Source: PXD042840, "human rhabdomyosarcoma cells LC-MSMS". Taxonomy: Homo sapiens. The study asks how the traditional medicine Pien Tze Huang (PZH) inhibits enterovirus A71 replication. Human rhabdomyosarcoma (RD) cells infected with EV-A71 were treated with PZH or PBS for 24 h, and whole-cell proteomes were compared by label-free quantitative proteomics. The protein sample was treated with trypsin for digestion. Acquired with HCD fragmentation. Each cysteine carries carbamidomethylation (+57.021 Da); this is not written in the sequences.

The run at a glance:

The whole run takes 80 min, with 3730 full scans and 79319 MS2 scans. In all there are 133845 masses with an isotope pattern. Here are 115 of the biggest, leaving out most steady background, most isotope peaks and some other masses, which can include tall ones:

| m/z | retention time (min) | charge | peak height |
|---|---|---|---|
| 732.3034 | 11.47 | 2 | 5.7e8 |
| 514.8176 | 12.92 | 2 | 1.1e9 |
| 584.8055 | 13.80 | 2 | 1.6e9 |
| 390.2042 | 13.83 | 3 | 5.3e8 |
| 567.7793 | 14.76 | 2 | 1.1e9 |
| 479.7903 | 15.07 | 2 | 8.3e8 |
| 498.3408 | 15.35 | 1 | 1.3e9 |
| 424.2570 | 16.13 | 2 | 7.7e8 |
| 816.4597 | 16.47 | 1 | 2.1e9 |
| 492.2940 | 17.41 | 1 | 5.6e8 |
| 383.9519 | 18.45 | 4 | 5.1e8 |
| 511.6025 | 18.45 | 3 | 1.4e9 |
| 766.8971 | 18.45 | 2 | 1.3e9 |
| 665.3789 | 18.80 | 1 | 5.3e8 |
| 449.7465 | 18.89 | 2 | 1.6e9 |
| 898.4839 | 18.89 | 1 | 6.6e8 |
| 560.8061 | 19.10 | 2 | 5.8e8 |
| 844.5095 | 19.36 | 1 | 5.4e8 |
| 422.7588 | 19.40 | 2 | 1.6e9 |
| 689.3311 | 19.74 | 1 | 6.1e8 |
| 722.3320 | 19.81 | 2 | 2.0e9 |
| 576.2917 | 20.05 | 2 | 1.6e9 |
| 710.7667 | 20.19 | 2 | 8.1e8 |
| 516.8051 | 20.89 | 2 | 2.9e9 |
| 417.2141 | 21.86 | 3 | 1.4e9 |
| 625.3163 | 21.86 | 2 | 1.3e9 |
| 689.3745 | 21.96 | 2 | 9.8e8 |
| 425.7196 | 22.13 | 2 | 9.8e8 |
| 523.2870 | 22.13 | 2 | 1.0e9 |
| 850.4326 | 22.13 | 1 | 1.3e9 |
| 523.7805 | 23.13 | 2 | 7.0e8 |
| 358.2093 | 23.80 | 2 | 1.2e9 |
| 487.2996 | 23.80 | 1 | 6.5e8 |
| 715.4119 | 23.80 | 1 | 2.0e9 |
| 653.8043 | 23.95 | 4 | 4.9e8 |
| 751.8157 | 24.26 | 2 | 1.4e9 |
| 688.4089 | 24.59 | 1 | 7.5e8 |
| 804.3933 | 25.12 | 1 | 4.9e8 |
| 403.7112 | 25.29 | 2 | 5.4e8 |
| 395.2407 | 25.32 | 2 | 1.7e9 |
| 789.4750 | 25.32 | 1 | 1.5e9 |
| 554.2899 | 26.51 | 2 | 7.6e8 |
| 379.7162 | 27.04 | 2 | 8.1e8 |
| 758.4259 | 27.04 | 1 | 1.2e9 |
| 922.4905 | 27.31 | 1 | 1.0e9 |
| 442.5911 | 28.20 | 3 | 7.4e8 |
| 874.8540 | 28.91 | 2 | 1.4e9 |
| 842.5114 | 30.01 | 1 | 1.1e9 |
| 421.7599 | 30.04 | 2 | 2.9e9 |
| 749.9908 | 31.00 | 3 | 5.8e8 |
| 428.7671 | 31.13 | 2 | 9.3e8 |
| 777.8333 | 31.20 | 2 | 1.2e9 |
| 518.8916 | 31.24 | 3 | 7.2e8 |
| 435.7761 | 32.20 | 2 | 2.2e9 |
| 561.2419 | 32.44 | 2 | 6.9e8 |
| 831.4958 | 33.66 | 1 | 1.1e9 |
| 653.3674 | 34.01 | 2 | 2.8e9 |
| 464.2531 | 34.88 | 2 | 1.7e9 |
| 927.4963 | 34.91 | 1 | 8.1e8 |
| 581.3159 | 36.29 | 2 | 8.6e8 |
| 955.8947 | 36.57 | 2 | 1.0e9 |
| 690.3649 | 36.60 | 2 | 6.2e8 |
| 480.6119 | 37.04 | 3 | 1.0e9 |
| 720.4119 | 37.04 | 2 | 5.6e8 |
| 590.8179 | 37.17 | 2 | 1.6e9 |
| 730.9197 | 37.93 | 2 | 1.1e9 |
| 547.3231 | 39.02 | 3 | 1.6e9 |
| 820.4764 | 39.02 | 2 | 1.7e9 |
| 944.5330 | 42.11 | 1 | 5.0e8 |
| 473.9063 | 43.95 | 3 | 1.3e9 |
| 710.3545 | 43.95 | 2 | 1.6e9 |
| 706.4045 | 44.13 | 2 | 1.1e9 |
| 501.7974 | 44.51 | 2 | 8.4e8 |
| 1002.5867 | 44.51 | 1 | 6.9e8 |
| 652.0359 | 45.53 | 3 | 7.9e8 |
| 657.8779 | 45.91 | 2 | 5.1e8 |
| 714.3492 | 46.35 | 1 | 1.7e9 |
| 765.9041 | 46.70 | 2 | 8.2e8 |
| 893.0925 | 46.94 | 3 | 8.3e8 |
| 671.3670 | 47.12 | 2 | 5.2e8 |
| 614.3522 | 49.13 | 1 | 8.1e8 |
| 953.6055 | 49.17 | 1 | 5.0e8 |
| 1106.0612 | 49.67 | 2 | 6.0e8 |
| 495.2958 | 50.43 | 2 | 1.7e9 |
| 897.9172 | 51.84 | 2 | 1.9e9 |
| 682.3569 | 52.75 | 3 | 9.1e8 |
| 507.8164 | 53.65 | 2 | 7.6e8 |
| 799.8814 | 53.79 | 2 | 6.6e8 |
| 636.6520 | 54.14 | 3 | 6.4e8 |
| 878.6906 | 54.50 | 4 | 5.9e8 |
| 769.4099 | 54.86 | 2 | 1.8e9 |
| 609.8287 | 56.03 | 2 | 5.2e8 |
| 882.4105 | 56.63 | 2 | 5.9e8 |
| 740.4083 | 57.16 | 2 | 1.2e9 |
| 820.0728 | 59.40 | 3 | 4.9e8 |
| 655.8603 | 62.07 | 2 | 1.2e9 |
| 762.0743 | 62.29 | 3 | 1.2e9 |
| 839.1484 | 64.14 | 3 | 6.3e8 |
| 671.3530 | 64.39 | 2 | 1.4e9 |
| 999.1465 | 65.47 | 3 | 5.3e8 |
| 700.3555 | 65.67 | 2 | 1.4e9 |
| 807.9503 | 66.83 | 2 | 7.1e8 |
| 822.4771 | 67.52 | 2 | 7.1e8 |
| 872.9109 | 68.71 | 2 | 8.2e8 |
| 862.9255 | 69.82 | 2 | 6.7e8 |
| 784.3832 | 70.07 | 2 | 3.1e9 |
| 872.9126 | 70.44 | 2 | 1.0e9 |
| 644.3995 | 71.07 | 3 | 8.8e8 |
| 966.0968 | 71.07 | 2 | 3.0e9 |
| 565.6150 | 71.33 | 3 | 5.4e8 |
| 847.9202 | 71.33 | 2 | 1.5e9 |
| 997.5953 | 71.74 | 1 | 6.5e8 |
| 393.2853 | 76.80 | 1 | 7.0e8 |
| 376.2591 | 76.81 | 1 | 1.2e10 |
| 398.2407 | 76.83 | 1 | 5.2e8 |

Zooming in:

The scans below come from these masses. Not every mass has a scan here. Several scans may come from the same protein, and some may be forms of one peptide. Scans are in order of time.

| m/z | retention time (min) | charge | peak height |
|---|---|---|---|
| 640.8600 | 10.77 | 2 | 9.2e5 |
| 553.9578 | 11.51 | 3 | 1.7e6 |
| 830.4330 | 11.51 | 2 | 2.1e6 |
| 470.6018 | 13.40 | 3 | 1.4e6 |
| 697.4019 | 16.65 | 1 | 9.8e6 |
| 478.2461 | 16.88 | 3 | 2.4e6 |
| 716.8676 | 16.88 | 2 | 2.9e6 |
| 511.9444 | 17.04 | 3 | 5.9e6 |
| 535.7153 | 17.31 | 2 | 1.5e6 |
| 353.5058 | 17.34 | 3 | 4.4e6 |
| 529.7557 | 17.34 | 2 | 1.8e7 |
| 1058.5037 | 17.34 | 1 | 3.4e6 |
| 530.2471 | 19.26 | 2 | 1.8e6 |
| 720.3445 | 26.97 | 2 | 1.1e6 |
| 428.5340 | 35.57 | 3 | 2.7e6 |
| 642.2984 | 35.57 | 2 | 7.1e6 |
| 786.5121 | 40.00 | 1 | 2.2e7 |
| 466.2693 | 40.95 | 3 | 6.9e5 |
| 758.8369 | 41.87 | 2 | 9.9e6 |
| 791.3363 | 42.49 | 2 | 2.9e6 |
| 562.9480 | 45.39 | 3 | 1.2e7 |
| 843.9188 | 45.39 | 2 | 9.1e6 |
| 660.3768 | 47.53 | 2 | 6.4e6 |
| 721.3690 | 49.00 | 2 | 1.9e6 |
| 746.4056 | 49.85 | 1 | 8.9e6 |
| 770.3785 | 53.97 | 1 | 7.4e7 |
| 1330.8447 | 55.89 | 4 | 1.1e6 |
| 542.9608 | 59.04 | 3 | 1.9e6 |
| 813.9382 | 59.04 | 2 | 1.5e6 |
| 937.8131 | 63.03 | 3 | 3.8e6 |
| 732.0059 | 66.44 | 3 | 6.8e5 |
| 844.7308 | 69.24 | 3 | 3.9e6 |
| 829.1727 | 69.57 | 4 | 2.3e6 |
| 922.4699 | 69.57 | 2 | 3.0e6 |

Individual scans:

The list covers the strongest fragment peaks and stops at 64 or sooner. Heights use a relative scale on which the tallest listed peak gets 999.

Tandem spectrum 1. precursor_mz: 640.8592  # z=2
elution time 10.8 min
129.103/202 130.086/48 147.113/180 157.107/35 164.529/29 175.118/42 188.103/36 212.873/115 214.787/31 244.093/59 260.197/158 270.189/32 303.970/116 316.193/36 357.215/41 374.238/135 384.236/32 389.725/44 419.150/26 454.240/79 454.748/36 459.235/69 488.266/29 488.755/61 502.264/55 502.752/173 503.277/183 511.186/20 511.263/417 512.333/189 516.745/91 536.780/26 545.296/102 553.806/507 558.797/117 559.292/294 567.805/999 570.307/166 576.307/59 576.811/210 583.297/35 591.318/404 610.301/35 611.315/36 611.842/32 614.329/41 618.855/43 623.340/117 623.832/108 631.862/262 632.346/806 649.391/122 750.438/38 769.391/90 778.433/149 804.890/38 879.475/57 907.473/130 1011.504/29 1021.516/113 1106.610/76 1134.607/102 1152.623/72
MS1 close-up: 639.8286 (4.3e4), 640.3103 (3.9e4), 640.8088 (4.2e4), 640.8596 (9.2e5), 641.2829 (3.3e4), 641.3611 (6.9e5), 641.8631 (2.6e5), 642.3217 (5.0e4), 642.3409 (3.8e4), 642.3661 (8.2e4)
Top candidate: RLNKHEENLK (confidence 99%)
Fragment ions: 129.103 (y1-H2O) | 130.086 (y1-NH3) | 147.113 (y1) | 244.093 (EN internal) | 260.197 (y2) | 270.189 (b2) | 316.193 (b5-H2O++) | 357.215 (y3-NH3) | 374.238 (y3) | 384.236 (b3) | 389.725 (b6++) | 454.240 (b7++) | 502.264 (b8-H2O++) | 502.752 (b8-NH3++) | 503.277 (y4) | 511.263 (b8++) | 512.333 (b4) | 553.806 (y9-H2O++) | 558.797 (b9-H2O++) | 559.292 (b9-NH3++) | 567.805 (b9++) | 631.862 (precursor-H2O++) | 632.346 (precursor-NH3++) | 649.391 (b5) | 750.438 (a6) | 769.391 (y6) | 778.433 (b6) | 879.475 (y7-H2O) | 907.473 (b7) | 1021.516 (b8) | 1106.610 (y9-H2O) | 1134.607 (b9)

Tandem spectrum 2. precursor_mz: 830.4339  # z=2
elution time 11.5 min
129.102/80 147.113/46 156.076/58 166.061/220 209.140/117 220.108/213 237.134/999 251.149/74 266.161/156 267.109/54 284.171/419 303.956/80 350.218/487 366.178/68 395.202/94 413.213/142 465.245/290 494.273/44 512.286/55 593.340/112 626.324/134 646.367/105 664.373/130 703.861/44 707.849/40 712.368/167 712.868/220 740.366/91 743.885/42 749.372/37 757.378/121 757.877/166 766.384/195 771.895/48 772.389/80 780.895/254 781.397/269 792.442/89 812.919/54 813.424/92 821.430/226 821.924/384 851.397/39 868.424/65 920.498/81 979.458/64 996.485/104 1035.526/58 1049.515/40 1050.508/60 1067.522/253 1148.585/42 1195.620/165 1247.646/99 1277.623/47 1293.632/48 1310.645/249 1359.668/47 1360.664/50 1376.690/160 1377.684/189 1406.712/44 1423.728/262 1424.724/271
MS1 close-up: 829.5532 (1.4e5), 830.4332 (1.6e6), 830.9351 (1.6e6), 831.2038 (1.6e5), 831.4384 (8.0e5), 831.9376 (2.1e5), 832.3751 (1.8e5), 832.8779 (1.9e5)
Top candidate: VHLDKAQQNNVEHK (confidence 99%)
Fragment ions: 129.102 (y1-H2O) | 147.113 (y1) | 209.140 (a2) | 237.134 (b2) | 251.149 (HL internal) | 266.161 (y2-H2O) | 267.109 (EH internal) | 284.171 (y2) | 350.218 (b3) | 366.178 (HLD internal) | 395.202 (y3-H2O) | 413.213 (y3) | 465.245 (b4) | 494.273 (y4-H2O) | 512.286 (y4) | 593.340 (b5) | 626.324 (y5) | 646.367 (b6-H2O) | 664.373 (b6) | 703.861 (y12-NH3++) | 712.368 (y12++) | 712.868 (y12++ isotope) | 740.366 (y6) | 757.378 (b13++) | 757.877 (b13++ isotope) | 771.895 (y13-H2O++) | 772.389 (y13-NH3++) | 780.895 (y13++) | 781.397 (y13++ isotope) | 792.442 (b7) | 821.430 (precursor-H2O++) | 821.924 (precursor-NH3++) | 851.397 (y7-NH3) | 868.424 (y7) | 920.498 (b8) | 979.458 (y8-NH3) | 996.485 (y8) | 1049.515 (y9-H2O) | 1067.522 (y9) | 1148.585 (b10) | 1195.620 (y10) | 1247.646 (b11) | 1310.645 (y11) | 1359.668 (b12-NH3) | 1360.664 (b12-NH3 isotope) | 1376.690 (b12) | 1377.684 (b12 isotope) | 1406.712 (y12-NH3) | 1423.728 (y12) | 1424.724 (y12 isotope)

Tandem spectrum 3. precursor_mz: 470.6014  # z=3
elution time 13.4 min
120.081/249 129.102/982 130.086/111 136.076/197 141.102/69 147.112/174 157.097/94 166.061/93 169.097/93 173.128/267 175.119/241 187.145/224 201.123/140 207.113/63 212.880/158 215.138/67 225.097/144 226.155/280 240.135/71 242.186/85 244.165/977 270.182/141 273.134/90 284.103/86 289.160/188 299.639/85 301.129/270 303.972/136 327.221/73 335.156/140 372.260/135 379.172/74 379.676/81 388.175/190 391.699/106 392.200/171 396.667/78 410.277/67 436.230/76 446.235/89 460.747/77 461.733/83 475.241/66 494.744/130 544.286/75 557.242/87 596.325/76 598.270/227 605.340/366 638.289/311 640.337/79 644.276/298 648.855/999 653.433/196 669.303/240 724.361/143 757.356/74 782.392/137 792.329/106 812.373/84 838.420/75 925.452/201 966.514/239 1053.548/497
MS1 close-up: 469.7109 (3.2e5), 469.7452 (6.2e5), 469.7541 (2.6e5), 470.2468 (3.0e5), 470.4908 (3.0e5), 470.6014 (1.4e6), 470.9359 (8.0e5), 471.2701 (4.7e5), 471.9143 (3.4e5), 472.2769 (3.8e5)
Top candidate: LSGNNRDPALKPK (confidence 99%)
Fragment ions: 129.102 (y1-H2O) | 130.086 (y1-NH3) | 147.112 (y1) | 173.128 (a2) | 201.123 (b2) | 226.155 (y2-H2O) | 240.135 (b3-H2O) | 244.165 (y2) | 270.182 (y5-NH3++) | 327.221 (y6++) | 372.260 (y3) | 410.277 (PALK internal) | 596.325 (y11-H2O++) | 605.340 (y11++) | 640.337 (y12-NH3++) | 648.855 (y12++) | 653.433 (y6) | 757.356 (b7) | 925.452 (b9)

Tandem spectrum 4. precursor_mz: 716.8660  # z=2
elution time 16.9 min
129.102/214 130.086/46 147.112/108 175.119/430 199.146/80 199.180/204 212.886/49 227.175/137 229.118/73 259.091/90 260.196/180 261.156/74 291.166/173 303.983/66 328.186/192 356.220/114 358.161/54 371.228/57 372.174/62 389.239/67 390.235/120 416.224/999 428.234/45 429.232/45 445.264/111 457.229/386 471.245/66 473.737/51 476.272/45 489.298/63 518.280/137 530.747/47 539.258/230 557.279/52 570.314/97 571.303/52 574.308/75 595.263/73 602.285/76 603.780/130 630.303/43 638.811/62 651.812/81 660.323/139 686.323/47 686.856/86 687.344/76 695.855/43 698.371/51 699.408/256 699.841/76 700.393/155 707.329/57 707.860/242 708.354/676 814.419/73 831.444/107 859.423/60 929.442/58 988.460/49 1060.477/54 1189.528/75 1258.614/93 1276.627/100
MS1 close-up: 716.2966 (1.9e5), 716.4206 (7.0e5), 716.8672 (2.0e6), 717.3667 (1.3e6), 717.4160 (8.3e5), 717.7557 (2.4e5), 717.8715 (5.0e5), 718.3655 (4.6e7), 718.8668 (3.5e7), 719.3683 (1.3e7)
Top candidate: ILEMDKEENRR (confidence 99%)
Fragment ions: 175.119 (y1) | 199.180 (a2) | 227.175 (b2) | 259.091 (EE internal) | 356.220 (b3) | 416.224 (y6++) | 428.234 (y3-NH3) | 445.264 (y3) | 473.737 (y7++) | 530.747 (y8-NH3++) | 539.258 (y8++) | 557.279 (y4-NH3) | 574.308 (y4) | 595.263 (y9-NH3++) | 602.285 (b5) | 603.780 (y9++) | 651.812 (y10-NH3++) | 660.323 (y10++) | 686.323 (y5-NH3) | 707.860 (precursor-H2O++) | 708.354 (precursor-NH3++) | 814.419 (y6-NH3) | 831.444 (y6) | 859.423 (b7) | 929.442 (y7-NH3) | 988.460 (b8) | 1060.477 (y8-NH3) | 1189.528 (y9-NH3) | 1258.614 (b10)

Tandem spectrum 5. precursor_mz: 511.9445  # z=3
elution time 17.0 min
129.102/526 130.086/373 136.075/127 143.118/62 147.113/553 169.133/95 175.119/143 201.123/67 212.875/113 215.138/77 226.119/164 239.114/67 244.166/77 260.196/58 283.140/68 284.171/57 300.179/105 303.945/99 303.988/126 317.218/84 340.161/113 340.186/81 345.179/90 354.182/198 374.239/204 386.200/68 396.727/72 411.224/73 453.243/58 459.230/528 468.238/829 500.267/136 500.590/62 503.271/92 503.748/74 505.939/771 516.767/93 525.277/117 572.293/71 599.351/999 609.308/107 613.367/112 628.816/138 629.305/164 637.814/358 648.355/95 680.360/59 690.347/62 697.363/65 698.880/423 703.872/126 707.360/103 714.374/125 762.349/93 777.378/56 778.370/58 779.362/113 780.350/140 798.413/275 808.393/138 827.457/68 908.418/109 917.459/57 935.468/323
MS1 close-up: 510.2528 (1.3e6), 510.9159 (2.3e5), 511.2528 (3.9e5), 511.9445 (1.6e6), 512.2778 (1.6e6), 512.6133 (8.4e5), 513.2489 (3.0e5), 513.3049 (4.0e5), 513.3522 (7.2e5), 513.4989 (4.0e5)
Top candidate: no confident match

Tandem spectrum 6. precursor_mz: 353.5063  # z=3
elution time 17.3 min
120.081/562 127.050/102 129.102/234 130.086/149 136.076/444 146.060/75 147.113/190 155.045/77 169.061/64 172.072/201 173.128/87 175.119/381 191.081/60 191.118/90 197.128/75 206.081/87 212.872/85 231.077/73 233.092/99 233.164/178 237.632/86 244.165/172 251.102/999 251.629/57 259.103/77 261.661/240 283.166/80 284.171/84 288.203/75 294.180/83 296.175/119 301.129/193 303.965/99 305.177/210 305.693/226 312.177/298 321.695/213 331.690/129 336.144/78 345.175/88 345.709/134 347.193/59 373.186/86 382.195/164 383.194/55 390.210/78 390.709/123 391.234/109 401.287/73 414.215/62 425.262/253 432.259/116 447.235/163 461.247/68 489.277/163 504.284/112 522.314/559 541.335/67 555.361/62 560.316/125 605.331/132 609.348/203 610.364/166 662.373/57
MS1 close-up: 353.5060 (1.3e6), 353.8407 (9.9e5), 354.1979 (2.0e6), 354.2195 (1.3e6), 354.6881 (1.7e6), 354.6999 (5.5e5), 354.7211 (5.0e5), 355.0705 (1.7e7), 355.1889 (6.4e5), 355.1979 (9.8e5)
Top candidate: DYGNSPLHR (confidence 99%)
Fragment ions: 136.076 (Y immonium) | 175.119 (y1) | 251.102 (a2) | 259.103 (GNS internal) | 261.661 (y4++) | 296.175 (y5-H2O++) | 305.177 (y5++) | 312.177 (y2) | 382.195 (y7-NH3++) | 390.709 (y7++) | 425.262 (y3) | 522.314 (y4) | 609.348 (y5)

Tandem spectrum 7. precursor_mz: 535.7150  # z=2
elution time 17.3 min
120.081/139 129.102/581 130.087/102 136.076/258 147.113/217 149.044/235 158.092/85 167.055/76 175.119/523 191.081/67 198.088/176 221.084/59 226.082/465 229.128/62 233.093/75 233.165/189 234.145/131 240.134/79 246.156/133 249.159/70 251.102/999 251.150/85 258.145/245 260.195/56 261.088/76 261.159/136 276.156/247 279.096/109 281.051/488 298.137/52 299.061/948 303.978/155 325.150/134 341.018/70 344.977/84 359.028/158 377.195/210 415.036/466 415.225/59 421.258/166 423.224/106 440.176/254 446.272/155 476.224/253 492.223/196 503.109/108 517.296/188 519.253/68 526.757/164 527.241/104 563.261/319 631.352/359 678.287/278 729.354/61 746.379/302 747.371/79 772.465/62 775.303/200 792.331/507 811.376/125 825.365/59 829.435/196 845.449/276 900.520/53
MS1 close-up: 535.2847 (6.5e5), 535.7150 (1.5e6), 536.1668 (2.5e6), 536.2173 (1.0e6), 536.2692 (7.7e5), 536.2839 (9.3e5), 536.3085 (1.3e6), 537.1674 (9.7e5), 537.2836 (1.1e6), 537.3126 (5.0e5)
Top candidate: DYNDADMAR (confidence 99%)
Fragment ions: 136.076 (Y immonium) | 158.092 (y1-NH3) | 175.119 (y1) | 229.128 (y2-NH3) | 246.156 (y2) | 251.102 (a2) | 261.088 (b2-H2O) | 279.096 (b2) | 377.195 (y3) | 492.223 (y4) | 563.261 (y5) | 678.287 (y6) | 775.303 (y7-NH3) | 792.331 (y7)

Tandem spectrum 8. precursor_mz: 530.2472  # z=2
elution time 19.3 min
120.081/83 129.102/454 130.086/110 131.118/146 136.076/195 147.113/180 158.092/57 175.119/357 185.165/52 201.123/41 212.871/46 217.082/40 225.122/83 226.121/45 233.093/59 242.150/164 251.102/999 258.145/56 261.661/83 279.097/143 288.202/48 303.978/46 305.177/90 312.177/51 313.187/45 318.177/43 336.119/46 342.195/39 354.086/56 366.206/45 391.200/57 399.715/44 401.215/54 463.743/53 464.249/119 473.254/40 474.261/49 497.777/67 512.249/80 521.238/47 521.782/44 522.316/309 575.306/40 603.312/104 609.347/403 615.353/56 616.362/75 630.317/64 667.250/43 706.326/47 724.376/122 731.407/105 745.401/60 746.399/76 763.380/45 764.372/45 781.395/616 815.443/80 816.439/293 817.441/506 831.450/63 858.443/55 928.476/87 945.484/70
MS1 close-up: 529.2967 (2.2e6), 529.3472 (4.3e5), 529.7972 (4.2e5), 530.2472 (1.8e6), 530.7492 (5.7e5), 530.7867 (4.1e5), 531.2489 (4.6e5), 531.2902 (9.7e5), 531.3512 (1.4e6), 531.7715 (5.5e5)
Relative to scan 6, this peptide measures about 0.98 Da heavier. Recurring here: scan 6's y1, y2, y4, y4++, y5 and y5++. Shifted by that mass, divided by the ion's charge: scan 6's y7++ to 391.200.
Top candidate: DYGN(+0.98)SPLHR (confidence 99%)
Fragment ions: 136.076 (Y immonium) | 158.092 (y1-NH3) | 175.119 (y1) | 251.102 (a2) | 261.661 (y4++) | 279.097 (b2) | 305.177 (y5++) | 312.177 (y2) | 336.119 (b3) | 391.200 (y7++) | 521.238 (precursor-H2O++) | 522.316 (y4) | 609.347 (y5) | 724.376 (y6) | 763.380 (y7-H2O) | 764.372 (y7-NH3) | 781.395 (y7)

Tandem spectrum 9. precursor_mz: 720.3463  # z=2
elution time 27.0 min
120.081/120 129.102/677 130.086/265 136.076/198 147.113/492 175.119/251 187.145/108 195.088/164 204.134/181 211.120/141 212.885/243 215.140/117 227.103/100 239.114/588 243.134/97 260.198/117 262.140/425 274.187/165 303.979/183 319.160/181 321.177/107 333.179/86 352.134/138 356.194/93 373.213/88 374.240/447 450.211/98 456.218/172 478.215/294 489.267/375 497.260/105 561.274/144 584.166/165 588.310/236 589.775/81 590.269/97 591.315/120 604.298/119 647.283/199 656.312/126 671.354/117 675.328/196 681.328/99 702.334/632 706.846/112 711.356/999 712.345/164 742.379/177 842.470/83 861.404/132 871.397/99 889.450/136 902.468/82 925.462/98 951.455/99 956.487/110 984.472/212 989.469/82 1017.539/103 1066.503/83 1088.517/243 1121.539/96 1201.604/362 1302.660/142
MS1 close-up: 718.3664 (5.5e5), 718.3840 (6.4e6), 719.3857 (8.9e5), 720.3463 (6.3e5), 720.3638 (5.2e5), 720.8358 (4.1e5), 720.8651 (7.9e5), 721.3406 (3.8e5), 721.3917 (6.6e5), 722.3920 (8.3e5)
Top candidate: RDGWPAMGIHGDK (confidence 99%)
Fragment ions: 129.102 (y1-H2O) | 130.086 (y1-NH3) | 147.113 (y1) | 262.140 (y2) | 319.160 (y3) | 456.218 (y4) | 561.274 (b10++) | 589.775 (b11++) | 647.283 (b12++) | 871.397 (b8) | 925.462 (y9) | 984.472 (b9) | 1121.539 (b10)

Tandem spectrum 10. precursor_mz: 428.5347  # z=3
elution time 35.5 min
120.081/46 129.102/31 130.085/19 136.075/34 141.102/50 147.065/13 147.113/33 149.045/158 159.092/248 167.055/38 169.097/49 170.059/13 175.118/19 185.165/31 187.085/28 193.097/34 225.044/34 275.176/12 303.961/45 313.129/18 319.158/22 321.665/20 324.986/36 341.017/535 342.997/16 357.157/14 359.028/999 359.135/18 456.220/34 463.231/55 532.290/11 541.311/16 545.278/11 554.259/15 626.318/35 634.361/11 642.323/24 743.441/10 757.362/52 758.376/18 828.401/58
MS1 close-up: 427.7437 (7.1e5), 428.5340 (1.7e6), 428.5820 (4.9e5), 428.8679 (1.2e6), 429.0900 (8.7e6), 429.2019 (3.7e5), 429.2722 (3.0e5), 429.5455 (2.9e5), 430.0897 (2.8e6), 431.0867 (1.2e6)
Against scan 9, the neutral mass is about 156.10 Da lighter. The peaks in common include scan 9's y1, y3 and y4.
Top candidate: DGWPAMGIHGDK (confidence 99%)
Fragment ions: 129.102 (y1-H2O) | 130.085 (y1-NH3) | 147.113 (y1) | 159.092 (W immonium) | 319.158 (y3) | 359.135 (b3) | 456.220 (y4) | 463.231 (y9++) | 626.318 (y6) | 757.362 (y7) | 828.401 (y8)

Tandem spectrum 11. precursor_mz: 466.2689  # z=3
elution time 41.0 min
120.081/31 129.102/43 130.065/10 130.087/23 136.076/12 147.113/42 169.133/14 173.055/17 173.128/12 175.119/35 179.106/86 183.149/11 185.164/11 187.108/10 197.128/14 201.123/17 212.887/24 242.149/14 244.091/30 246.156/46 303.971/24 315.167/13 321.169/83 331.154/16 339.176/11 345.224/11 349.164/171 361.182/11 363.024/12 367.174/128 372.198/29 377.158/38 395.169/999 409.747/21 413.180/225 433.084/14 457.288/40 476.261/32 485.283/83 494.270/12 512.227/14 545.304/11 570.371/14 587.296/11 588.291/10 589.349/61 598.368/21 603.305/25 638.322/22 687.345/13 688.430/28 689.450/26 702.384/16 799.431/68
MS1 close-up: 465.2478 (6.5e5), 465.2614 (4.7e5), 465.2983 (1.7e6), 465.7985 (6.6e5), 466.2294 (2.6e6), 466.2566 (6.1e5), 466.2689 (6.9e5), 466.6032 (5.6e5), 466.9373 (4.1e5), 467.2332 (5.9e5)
Top candidate: RTNIIPVIEDAR (confidence 75%); alternatively RTNIIPVLEDAR (confidence 15%)
Fragment ions (first sequence): 175.119 (y1) | 246.156 (y2) | 361.182 (y3) | 372.198 (b3) | 457.288 (a4) | 485.283 (b4) | 570.371 (a5) | 598.368 (b5) | 603.305 (y5) | 702.384 (y6) | 799.431 (y7)

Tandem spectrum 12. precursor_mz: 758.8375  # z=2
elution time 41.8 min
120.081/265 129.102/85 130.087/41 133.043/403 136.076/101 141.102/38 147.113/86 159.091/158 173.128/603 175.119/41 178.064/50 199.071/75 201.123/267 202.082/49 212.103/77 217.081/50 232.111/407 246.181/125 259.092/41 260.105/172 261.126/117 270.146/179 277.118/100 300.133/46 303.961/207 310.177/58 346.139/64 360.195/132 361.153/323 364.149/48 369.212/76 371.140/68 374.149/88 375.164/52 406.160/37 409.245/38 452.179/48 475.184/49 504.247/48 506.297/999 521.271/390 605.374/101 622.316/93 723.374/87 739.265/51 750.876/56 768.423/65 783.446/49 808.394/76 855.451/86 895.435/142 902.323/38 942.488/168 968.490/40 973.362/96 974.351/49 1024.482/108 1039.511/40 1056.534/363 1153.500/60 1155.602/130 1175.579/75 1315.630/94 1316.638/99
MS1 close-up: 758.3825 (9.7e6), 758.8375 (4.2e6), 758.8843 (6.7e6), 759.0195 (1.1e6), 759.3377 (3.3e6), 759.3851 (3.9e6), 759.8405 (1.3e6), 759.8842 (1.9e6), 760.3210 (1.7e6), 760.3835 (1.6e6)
Top candidate: ESFEESWTPNYK (confidence 99%)
Fragment ions: 120.081 (F immonium) | 129.102 (y1-H2O) | 130.087 (y1-NH3) | 136.076 (Y immonium) | 147.113 (y1) | 159.091 (W immonium) | 199.071 (b2-H2O) | 217.081 (b2) | 310.177 (y2) | 346.139 (b3-H2O) | 364.149 (b3) | 375.164 (SWT internal) | 406.160 (FEE internal) | 475.184 (b4-H2O) | 504.247 (y4-NH3) | 521.271 (y4) | 622.316 (y5) | 808.394 (y6) | 895.435 (y7) | 1024.482 (y8) | 1153.500 (y9)

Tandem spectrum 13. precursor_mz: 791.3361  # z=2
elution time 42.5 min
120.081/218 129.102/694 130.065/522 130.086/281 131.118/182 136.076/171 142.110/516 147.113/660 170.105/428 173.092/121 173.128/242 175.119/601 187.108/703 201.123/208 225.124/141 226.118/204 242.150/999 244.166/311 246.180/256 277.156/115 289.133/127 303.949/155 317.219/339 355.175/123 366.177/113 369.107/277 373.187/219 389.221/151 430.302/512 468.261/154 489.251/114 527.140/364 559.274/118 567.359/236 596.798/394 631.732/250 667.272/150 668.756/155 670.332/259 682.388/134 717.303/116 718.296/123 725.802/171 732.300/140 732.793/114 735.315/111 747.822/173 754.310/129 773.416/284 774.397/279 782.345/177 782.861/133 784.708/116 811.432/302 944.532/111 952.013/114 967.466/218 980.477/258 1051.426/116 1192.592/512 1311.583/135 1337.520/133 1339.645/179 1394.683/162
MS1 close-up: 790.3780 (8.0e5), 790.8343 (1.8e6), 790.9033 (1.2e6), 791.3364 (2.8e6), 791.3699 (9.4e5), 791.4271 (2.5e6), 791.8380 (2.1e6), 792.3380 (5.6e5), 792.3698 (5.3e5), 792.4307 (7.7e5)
Top candidate: none found

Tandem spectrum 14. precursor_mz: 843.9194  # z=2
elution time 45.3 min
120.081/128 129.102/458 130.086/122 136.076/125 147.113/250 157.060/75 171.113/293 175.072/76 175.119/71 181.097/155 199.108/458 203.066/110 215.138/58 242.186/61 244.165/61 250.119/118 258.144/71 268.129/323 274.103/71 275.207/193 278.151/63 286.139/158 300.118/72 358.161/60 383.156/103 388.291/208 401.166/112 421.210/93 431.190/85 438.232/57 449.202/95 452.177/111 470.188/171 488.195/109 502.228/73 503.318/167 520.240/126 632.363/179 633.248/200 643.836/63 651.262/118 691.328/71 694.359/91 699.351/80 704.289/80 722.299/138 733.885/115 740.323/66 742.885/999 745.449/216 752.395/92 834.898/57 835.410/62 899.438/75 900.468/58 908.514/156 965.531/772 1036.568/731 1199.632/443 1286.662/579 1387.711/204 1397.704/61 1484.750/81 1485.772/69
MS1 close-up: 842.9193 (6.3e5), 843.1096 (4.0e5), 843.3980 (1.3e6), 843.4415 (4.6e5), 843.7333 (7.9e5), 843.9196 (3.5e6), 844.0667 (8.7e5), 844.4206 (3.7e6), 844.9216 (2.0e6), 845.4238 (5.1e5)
Top candidate: SDPTSYAGYIEDLKK (confidence 99%)
Fragment ions: 129.102 (y1-H2O) | 130.086 (y1-NH3) | 136.076 (Y immonium) | 147.113 (y1) | 171.113 (PT-CO internal) | 175.072 (a2) | 181.097 (PT-H2O internal) | 199.108 (PT internal) | 203.066 (b2) | 242.186 (LK internal) | 268.129 (PTS-H2O internal) | 275.207 (y2) | 286.139 (PTS internal) | 300.118 (b3) | 358.161 (IED internal) | 383.156 (b4-H2O) | 388.291 (y3) | 401.166 (b4) | 449.202 (PTSY internal) | 470.188 (b5-H2O) | 488.195 (b5) | 503.318 (y4) | 520.240 (PTSYA internal) | 632.363 (y5) | 633.248 (b6-H2O) | 643.836 (y11++) | 651.262 (b6) | 694.359 (y12++) | 704.289 (b7-H2O) | 722.299 (b7) | 733.885 (y13-H2O++) | 742.885 (y13++) | 745.449 (y6) | 908.514 (y7) | 965.531 (y8) | 1036.568 (y9) | 1199.632 (y10) | 1286.662 (y11) | 1387.711 (y12) | 1484.750 (y13)

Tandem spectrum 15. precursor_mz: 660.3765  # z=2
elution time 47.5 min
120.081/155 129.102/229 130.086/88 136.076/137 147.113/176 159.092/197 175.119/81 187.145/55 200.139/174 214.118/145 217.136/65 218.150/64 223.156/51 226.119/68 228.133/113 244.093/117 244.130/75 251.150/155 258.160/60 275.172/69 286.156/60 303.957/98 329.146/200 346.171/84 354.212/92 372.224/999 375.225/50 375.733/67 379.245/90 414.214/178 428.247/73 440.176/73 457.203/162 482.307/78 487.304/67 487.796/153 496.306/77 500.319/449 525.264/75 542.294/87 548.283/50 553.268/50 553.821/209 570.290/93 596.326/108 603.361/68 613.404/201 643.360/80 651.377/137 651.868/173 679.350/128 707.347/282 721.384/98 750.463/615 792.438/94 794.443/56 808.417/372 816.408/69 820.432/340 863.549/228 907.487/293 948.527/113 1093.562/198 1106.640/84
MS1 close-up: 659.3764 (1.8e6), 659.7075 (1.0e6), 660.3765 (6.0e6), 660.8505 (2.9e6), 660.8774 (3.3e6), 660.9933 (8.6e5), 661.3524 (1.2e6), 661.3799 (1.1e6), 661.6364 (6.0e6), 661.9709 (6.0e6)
Top candidate: GGVDQIHIKPGAK (confidence 99%)
Fragment ions: 129.102 (y1-H2O) | 130.086 (y1-NH3) | 147.113 (y1) | 200.139 (y2-H2O) | 214.118 (b3) | 218.150 (y2) | 223.156 (IH-CO internal) | 226.119 (PGA internal) | 244.093 (DQ internal) | 251.150 (IH internal) | 275.172 (y3) | 329.146 (b4) | 354.212 (y4-H2O) | 372.224 (y4) | 375.733 (y7++) | 379.245 (HIK internal) | 440.176 (b5-NH3) | 457.203 (b5) | 487.796 (y9-NH3++) | 496.306 (y9++) | 500.319 (y5) | 542.294 (a6) | 553.268 (b6-NH3) | 553.821 (y10++) | 570.290 (b6) | 603.361 (y11++) | 613.404 (y6) | 651.377 (precursor-H2O++) | 651.868 (precursor-NH3++) | 679.350 (a7) | 707.347 (b7) | 750.463 (y7) | 792.438 (a8) | 820.432 (b8) | 863.549 (y8) | 948.527 (b9) | 1106.640 (y10)

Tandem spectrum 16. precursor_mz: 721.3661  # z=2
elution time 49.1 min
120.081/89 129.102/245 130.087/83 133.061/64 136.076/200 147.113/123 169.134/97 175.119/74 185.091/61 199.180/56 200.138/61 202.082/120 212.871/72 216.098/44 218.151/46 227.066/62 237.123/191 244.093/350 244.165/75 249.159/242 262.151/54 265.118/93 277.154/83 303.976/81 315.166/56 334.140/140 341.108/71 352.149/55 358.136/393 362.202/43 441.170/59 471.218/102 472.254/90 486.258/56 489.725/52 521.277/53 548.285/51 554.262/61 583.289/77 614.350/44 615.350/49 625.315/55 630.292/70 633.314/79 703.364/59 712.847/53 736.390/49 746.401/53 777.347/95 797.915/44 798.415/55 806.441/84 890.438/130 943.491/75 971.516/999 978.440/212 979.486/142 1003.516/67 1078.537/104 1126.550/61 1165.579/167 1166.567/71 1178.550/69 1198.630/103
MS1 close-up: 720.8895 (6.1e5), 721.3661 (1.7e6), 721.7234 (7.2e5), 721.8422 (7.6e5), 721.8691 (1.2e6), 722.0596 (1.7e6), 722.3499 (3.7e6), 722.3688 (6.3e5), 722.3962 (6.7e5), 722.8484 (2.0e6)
Top candidate: DQNLPQILEESR (confidence 90%)
Fragment ions: 175.119 (y1) | 216.098 (a2) | 227.066 (b2-NH3) | 244.093 (b2) | 262.151 (y2) | 341.108 (b3-NH3) | 358.136 (b3) | 471.218 (b4) | 486.258 (y8++) | 633.314 (y5) | 712.847 (precursor-NH3++) | 746.401 (y6) | 971.516 (y8) | 1198.630 (y10)
Likely also present: DPNNLLNDWSQK [z=2] - 147.113 (y1) | 362.202 (y3) | 441.170 (b4) | 548.285 (y4) | 777.347 (y6) | 890.438 (y7) | 1003.516 (y8)

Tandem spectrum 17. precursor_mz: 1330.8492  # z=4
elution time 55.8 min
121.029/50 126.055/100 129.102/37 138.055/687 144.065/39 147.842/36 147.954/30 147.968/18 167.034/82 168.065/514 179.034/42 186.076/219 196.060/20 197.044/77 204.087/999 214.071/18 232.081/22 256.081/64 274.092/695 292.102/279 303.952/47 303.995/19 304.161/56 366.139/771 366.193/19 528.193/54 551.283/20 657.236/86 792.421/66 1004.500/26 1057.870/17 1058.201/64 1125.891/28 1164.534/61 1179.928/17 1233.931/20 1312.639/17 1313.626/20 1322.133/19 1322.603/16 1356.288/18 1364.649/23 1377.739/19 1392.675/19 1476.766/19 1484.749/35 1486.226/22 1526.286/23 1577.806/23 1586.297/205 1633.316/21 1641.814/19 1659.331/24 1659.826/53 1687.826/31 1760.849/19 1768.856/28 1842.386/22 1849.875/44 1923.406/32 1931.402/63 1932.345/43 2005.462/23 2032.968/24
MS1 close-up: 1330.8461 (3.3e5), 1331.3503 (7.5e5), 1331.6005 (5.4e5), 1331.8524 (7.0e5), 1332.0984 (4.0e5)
Top candidate: FLKPYTLEEQKN(+2350.83)LTVCPDGALFEQK with an M+1 precursor (confidence 90%)
Fragment ions: 129.102 (y1-H2O) | 138.055 (HexNAc fragment oxonium) | 144.065 (HexNAc fragment oxonium) | 168.065 (HexNAc-2H2O oxonium) | 186.076 (HexNAc-H2O oxonium) | 204.087 (HexNAc oxonium) | 274.092 (NeuAc-H2O oxonium) | 292.102 (NeuAc oxonium) | 366.139 (HexHexNAc oxonium) | 528.193 (Hex2HexNAc oxonium) | 551.283 (y4) | 657.236 (HexHexNAcNeuAc oxonium) | 792.421 (y7) | 1004.500 (y9) | 1057.870 (Y1+++) | 1058.201 (Y1+++ isotope) | 1164.534 (y10) | 1364.649 (y12) | 1377.739 (b11) | 1484.749 (Y0++) | 1586.297 (Y1++) | 1659.331 (Y1+Fuc++) | 1659.826 (Y1+Fuc++ isotope) | 1687.826 (Y2++) | 1760.849 (Y2+Fuc++) | 1768.856 (Y3++) | 1849.875 (Y4++)

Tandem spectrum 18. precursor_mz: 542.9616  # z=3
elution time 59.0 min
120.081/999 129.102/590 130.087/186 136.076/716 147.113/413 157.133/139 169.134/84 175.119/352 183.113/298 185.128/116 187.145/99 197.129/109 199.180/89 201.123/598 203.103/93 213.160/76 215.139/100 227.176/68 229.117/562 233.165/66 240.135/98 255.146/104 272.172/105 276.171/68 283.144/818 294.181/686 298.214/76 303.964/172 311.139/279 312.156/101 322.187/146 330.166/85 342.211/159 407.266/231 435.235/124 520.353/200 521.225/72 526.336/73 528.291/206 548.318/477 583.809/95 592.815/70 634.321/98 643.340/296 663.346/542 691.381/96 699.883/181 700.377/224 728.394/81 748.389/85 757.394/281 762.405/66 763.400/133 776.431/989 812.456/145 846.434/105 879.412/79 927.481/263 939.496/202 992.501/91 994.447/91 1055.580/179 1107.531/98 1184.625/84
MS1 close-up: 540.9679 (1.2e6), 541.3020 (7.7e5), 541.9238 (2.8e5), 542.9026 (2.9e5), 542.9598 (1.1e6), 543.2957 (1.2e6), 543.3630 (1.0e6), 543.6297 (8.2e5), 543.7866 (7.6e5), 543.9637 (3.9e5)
Top candidate: LDLTEKDYEILFK (confidence 99%)
Fragment ions: 120.081 (F immonium) | 129.102 (y1-H2O) | 130.087 (y1-NH3) | 136.076 (Y immonium) | 147.113 (y1) | 187.145 (LT-CO internal) | 197.129 (LT-H2O internal) | 199.180 (IL-CO internal) | 201.123 (a2) | 215.139 (LT internal) | 227.176 (IL internal) | 229.117 (b2) | 276.171 (y2-H2O) | 294.181 (y2) | 312.156 (DLT-H2O internal) | 330.166 (DLT internal) | 407.266 (y3) | 520.353 (y4) | 521.225 (DYEI internal) | 528.291 (y8++) | 583.809 (y9-H2O++) | 592.815 (y9++) | 643.340 (y10++) | 699.883 (y11++) | 700.377 (b6) | 748.389 (y12-H2O++) | 757.394 (y12++) | 812.456 (y6) | 927.481 (y7) | 1055.580 (y8) | 1107.531 (b9) | 1184.625 (y9)
Likely also present: FYLDLYPR [z=2] - 175.119 (y1) | 272.172 (y2) | 311.139 (b2) | 435.235 (y3) | 548.318 (y4) | 663.346 (y5) | 776.431 (y6) | 939.496 (y7)

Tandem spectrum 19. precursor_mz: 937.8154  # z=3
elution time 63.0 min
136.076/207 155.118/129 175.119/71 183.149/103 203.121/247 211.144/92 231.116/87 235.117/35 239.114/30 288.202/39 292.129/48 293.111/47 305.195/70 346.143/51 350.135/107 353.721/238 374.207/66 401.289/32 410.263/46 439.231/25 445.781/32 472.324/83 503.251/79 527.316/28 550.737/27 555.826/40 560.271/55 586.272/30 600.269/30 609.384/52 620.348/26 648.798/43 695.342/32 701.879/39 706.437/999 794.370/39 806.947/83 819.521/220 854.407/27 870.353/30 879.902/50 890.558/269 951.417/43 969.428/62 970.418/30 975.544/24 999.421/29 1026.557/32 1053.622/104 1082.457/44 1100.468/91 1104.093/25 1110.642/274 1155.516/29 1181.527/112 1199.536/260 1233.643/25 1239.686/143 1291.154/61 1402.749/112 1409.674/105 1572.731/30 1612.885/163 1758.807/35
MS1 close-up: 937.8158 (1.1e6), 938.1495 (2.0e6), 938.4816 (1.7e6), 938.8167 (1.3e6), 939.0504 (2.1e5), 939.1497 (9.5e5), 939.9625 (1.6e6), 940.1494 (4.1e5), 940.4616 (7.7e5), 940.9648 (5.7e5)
Top candidate: VMDSGDGVTHTVPIYEGYALPHAILR (confidence 99%)
Fragment ions: 136.076 (Y immonium) | 175.119 (y1) | 183.149 (PI-CO internal) | 203.121 (a2) | 211.144 (PI internal) | 231.116 (b2) | 235.117 (PH internal) | 239.114 (TH internal) | 288.202 (y2) | 292.129 (GYA internal) | 293.111 (YE internal) | 305.195 (y5++) | 346.143 (b3) | 350.135 (YEG internal) | 353.721 (y6++) | 374.207 (PIY internal) | 401.289 (y3) | 410.263 (y7++) | 439.231 (VTHT internal) | 445.781 (y8++) | 472.324 (y4) | 503.251 (PIYE internal) | 527.316 (y9++) | 550.737 (b11++) | 555.826 (y10++) | 560.271 (PIYEG internal) | 600.269 (b12++) | 609.384 (y5) | 620.348 (y11++) | 648.798 (b13++) | 701.879 (y12++) | 706.437 (y6) | 806.947 (y14++) | 819.521 (y7) | 879.902 (b17++) | 890.558 (y8) | 999.421 (b10) | 1053.622 (y9) | 1082.457 (b11-H2O) | 1100.468 (b11) | 1104.093 (y20++) | 1110.642 (y10) | 1181.527 (b12-H2O) | 1199.536 (b12) | 1233.643 (y23++) | 1239.686 (y11) | 1291.154 (y24++) | 1402.749 (y12) | 1409.674 (b14) | 1572.731 (b15) | 1612.885 (y14) | 1758.807 (b17)

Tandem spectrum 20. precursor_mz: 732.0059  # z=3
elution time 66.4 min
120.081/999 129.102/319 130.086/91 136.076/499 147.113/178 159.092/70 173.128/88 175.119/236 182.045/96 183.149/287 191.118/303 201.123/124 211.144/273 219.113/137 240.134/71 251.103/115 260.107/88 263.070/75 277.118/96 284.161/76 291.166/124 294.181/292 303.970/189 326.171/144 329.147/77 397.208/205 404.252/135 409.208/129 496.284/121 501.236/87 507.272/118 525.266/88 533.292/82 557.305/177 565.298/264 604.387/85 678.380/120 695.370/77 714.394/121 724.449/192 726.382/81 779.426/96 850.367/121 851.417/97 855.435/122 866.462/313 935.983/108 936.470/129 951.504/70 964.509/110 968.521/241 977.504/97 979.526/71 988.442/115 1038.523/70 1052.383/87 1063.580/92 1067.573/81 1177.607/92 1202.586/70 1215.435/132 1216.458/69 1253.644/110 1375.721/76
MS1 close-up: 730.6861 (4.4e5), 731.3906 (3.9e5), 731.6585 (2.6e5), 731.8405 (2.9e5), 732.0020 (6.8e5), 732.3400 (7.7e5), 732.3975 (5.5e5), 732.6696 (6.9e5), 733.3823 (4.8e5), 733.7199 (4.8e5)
Top candidate: FADDTYTESYISTIGVDFK and a sodium ion in place of a proton (+21.982 Da), position not fixed by the fragments (confidence 90%)
Fragment ions: 120.081 (F immonium) | 129.102 (y1-H2O) | 130.086 (y1-NH3) | 136.076 (Y immonium) | 147.113 (y1) | 191.118 (a2) | 219.113 (b2) | 294.181 (y2) | 409.208 (y3) | 565.298 (y5) | 678.380 (y6) | 779.426 (y7) | 866.462 (y8) | 988.442 (y17++) | 1052.383 (b9) | 1215.435 (b10)

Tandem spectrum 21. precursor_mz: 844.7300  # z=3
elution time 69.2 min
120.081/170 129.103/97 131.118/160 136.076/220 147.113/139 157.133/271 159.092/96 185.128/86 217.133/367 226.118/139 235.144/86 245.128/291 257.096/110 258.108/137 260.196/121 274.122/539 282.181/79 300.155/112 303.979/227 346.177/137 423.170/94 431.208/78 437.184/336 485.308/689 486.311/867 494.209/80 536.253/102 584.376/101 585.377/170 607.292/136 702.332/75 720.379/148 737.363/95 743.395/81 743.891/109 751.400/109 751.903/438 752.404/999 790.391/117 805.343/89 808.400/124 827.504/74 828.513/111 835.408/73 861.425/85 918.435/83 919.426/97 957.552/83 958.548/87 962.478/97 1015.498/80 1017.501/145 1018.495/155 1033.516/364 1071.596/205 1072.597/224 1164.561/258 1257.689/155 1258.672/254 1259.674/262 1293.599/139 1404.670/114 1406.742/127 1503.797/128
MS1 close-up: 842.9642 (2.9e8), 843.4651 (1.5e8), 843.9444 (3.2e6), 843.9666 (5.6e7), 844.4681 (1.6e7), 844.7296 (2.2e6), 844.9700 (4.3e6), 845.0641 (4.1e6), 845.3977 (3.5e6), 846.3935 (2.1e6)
Top candidate: LCYVALDFEQEMAT(-18.01)AASSSSLEK (confidence 60%)
Fragment ions: 120.081 (F immonium) | 129.103 (y1-H2O) | 136.076 (Y immonium) | 147.113 (y1) | 226.118 (AT(-18.01)A internal) | 274.122 (b2) | 300.155 (ALD internal) | 423.170 (CYV internal) | 437.184 (b3) | 494.209 (CYVA internal) | 536.253 (b4) | 607.292 (b5) | 702.332 (y14-H2O++) | 720.379 (b6) | 737.363 (y7) | 790.391 (y8-H2O) | 808.400 (y8) | 835.408 (b7) | 861.425 (y9-H2O) | 962.478 (y10) | 1015.498 (y11-H2O) | 1033.516 (y11) | 1164.561 (y12) | 1293.599 (y13)

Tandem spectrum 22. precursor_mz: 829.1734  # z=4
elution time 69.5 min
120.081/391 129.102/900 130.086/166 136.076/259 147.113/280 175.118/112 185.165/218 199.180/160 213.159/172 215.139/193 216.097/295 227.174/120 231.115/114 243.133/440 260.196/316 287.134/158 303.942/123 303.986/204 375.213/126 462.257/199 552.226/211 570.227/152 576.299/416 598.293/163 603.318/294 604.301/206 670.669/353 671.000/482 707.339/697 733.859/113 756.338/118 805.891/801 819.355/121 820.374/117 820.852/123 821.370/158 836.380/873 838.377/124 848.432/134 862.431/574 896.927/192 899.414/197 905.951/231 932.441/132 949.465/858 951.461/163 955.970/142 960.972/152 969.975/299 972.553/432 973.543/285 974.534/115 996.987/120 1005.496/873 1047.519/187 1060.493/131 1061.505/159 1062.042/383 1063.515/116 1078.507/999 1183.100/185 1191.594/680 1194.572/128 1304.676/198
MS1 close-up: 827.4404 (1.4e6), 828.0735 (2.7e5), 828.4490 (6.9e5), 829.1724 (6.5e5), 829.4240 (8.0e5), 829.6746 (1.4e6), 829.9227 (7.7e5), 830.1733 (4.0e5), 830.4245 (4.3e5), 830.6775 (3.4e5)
Top candidate: IVKPN(-17.03)GEKPDEFESGISQALLELEMNSDLK (confidence 65%)
Fragment ions: 120.081 (F immonium) | 129.102 (y1-H2O) | 130.086 (y1-NH3) | 147.113 (y1) | 185.165 (a2) | 199.180 (LL-CO internal) | 213.159 (b2) | 215.139 (LE-CO internal) | 216.097 (SQ internal) | 227.174 (LL internal) | 243.133 (LE internal) | 260.196 (y2) | 287.134 (SQA internal) | 462.257 (y4) | 576.299 (y5) | 604.301 (b17+++) | 670.669 (b19+++) | 671.000 (b19+++ isotope) | 707.339 (y6) | 733.859 (b13++) | 805.891 (b15++) | 819.355 (y7-NH3) | 836.380 (y7) | 862.431 (b16++) | 905.951 (b17++) | 932.441 (y8-NH3) | 949.465 (y8) | 951.461 (b26+++) | 960.972 (b18-H2O++) | 969.975 (b18++) | 996.987 (b19-NH3++) | 1005.496 (b19++) | 1060.493 (y9-H2O) | 1061.505 (y9-H2O isotope) | 1062.042 (b20++) | 1078.507 (y9) | 1183.100 (b22++) | 1191.594 (y10) | 1304.676 (y11)

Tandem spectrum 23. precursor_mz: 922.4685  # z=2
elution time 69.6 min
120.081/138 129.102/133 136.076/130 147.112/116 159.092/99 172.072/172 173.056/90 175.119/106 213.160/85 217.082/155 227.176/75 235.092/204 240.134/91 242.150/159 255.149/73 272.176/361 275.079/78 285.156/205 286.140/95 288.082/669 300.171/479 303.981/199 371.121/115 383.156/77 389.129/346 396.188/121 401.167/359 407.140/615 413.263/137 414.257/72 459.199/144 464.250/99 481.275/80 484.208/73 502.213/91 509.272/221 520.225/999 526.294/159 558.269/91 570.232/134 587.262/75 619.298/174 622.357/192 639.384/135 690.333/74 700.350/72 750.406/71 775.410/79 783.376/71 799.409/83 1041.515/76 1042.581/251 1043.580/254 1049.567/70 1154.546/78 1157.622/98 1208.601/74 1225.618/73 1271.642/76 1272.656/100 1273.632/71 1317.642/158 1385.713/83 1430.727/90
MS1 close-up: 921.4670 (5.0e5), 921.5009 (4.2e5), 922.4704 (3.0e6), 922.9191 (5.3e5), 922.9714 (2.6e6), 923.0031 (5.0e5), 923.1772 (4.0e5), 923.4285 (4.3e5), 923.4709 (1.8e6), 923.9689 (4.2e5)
Top candidate: GNLQLLQNCLAVLN(+0.98)GDT (confidence 98%)
Fragment ions: 172.072 (b2) | 217.082 (y2-H2O) | 235.092 (y2) | 285.156 (b3) | 286.140 (LN(+0.98)G internal) | 288.082 (N(+0.98)GD internal) | 389.129 (y4-H2O) | 396.188 (b4-NH3) | 401.167 (LN(+0.98)GD internal) | 407.140 (y4) | 459.199 (NCLA internal) | 502.213 (y5-H2O) | 509.272 (b5-NH3) | 520.225 (y5) | 526.294 (b5) | 619.298 (y6) | 622.357 (b6-NH3) | 639.384 (b6) | 690.333 (y7) | 750.406 (b7-NH3) | 1041.515 (b9) | 1208.601 (b11-NH3) | 1225.618 (b11)

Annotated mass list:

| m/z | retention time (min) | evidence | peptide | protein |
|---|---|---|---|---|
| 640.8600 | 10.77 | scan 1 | RLNKHEENLK | RPL35 |
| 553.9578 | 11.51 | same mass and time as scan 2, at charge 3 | VHLDKAQQNNVEHK | RPS7 |
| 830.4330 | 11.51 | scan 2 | VHLDKAQQNNVEHK | RPS7 |
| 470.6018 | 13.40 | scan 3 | LSGNNRDPALKPK | ALKBH5 |
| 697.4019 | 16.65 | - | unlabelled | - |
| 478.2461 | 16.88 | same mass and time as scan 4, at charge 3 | ILEMDKEENRR | ALKBH5 |
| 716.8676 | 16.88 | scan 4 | ILEMDKEENRR | ALKBH5 |
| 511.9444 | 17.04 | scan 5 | unlabelled | - |
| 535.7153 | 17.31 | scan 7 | DYNDADMAR | MESD |
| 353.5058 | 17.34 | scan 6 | DYGNSPLHR | PTBP1 |
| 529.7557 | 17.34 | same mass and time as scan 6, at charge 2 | DYGNSPLHR | PTBP1 |
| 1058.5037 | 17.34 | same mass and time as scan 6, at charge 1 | DYGNSPLHR | PTBP1 |
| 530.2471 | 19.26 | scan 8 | DYGN(+0.98)SPLHR | PTBP1 |
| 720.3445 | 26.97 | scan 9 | RDGWPAMGIHGDK | DDX5 |
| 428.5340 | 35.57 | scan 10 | DGWPAMGIHGDK | DDX5 |
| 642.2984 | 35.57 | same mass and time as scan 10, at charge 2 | DGWPAMGIHGDK | DDX5 |
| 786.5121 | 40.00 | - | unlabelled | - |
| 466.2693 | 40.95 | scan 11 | RTNIIPVIEDAR (I or L uncertain) | FBL (or a close relative) |
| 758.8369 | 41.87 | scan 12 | ESFEESWTPNYK | CTHRC1 |
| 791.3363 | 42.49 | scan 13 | unlabelled | - |
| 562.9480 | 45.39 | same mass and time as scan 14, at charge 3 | SDPTSYAGYIEDLKK | ATP1B3 |
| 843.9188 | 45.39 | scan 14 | SDPTSYAGYIEDLKK | ATP1B3 |
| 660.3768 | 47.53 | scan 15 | GGVDQIHIKPGAK | FBL |
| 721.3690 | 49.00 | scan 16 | DQNLPQILEESR | CNTNAP1 |
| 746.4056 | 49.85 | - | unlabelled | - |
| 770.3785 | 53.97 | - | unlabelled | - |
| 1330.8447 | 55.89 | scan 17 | FLKPYTLEEQKN(+2350.83)LTVCPDGALFEQK with an M+1 precursor | ATP1B3 |
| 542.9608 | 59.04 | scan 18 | LDLTEKDYEILFK | GGH |
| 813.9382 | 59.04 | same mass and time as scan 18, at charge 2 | LDLTEKDYEILFK | GGH |
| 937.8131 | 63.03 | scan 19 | VMDSGDGVTHTVPIYEGYALPHAILR | ACTG1 (or a close relative) |
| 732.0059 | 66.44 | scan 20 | FADDTYTESYISTIGVDFK and a sodium ion in place of a proton (+21.982 Da), position not fixed by the fragments | RAB1A (or a close relative) |
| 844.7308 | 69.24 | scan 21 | LCYVALDFEQEMAT(-18.01)AASSSSLEK (uncertain) | ACTG1 (or a close relative), if the peptide is right |
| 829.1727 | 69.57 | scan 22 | IVKPN(-17.03)GEKPDEFESGISQALLELEMNSDLK (uncertain) | RPS7, if the peptide is right |
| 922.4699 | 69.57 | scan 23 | GNLQLLQNCLAVLN(+0.98)GDT | SNX6 |

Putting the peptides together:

- Scans 3 and 4: 2 peptides of RNA demethylase ALKBH5 (ALKBH5, Q6P6C2). These scans cover residues 311-323 and 339-349 of its 394 residues.
- Scans 9 and 10: 2 peptides of Probable ATP-dependent RNA helicase DDX5 (DDX5, P17844). These scans cover residues 363-375 of its 614 residues.
- Scans 11 and 15: 2 peptides of rRNA 2'-O-methyltransferase fibrillarin (FBL, P22087). These scans cover residues 150-162 and 207-218 of its 321 residues. 1 of the peptides could also come from a close relative.
- Scans 14 and 17: 2 peptides of Sodium/potassium-transporting ATPase subunit beta-3 (ATP1B3, P54709). These scans cover residues 98-137 of its 279 residues.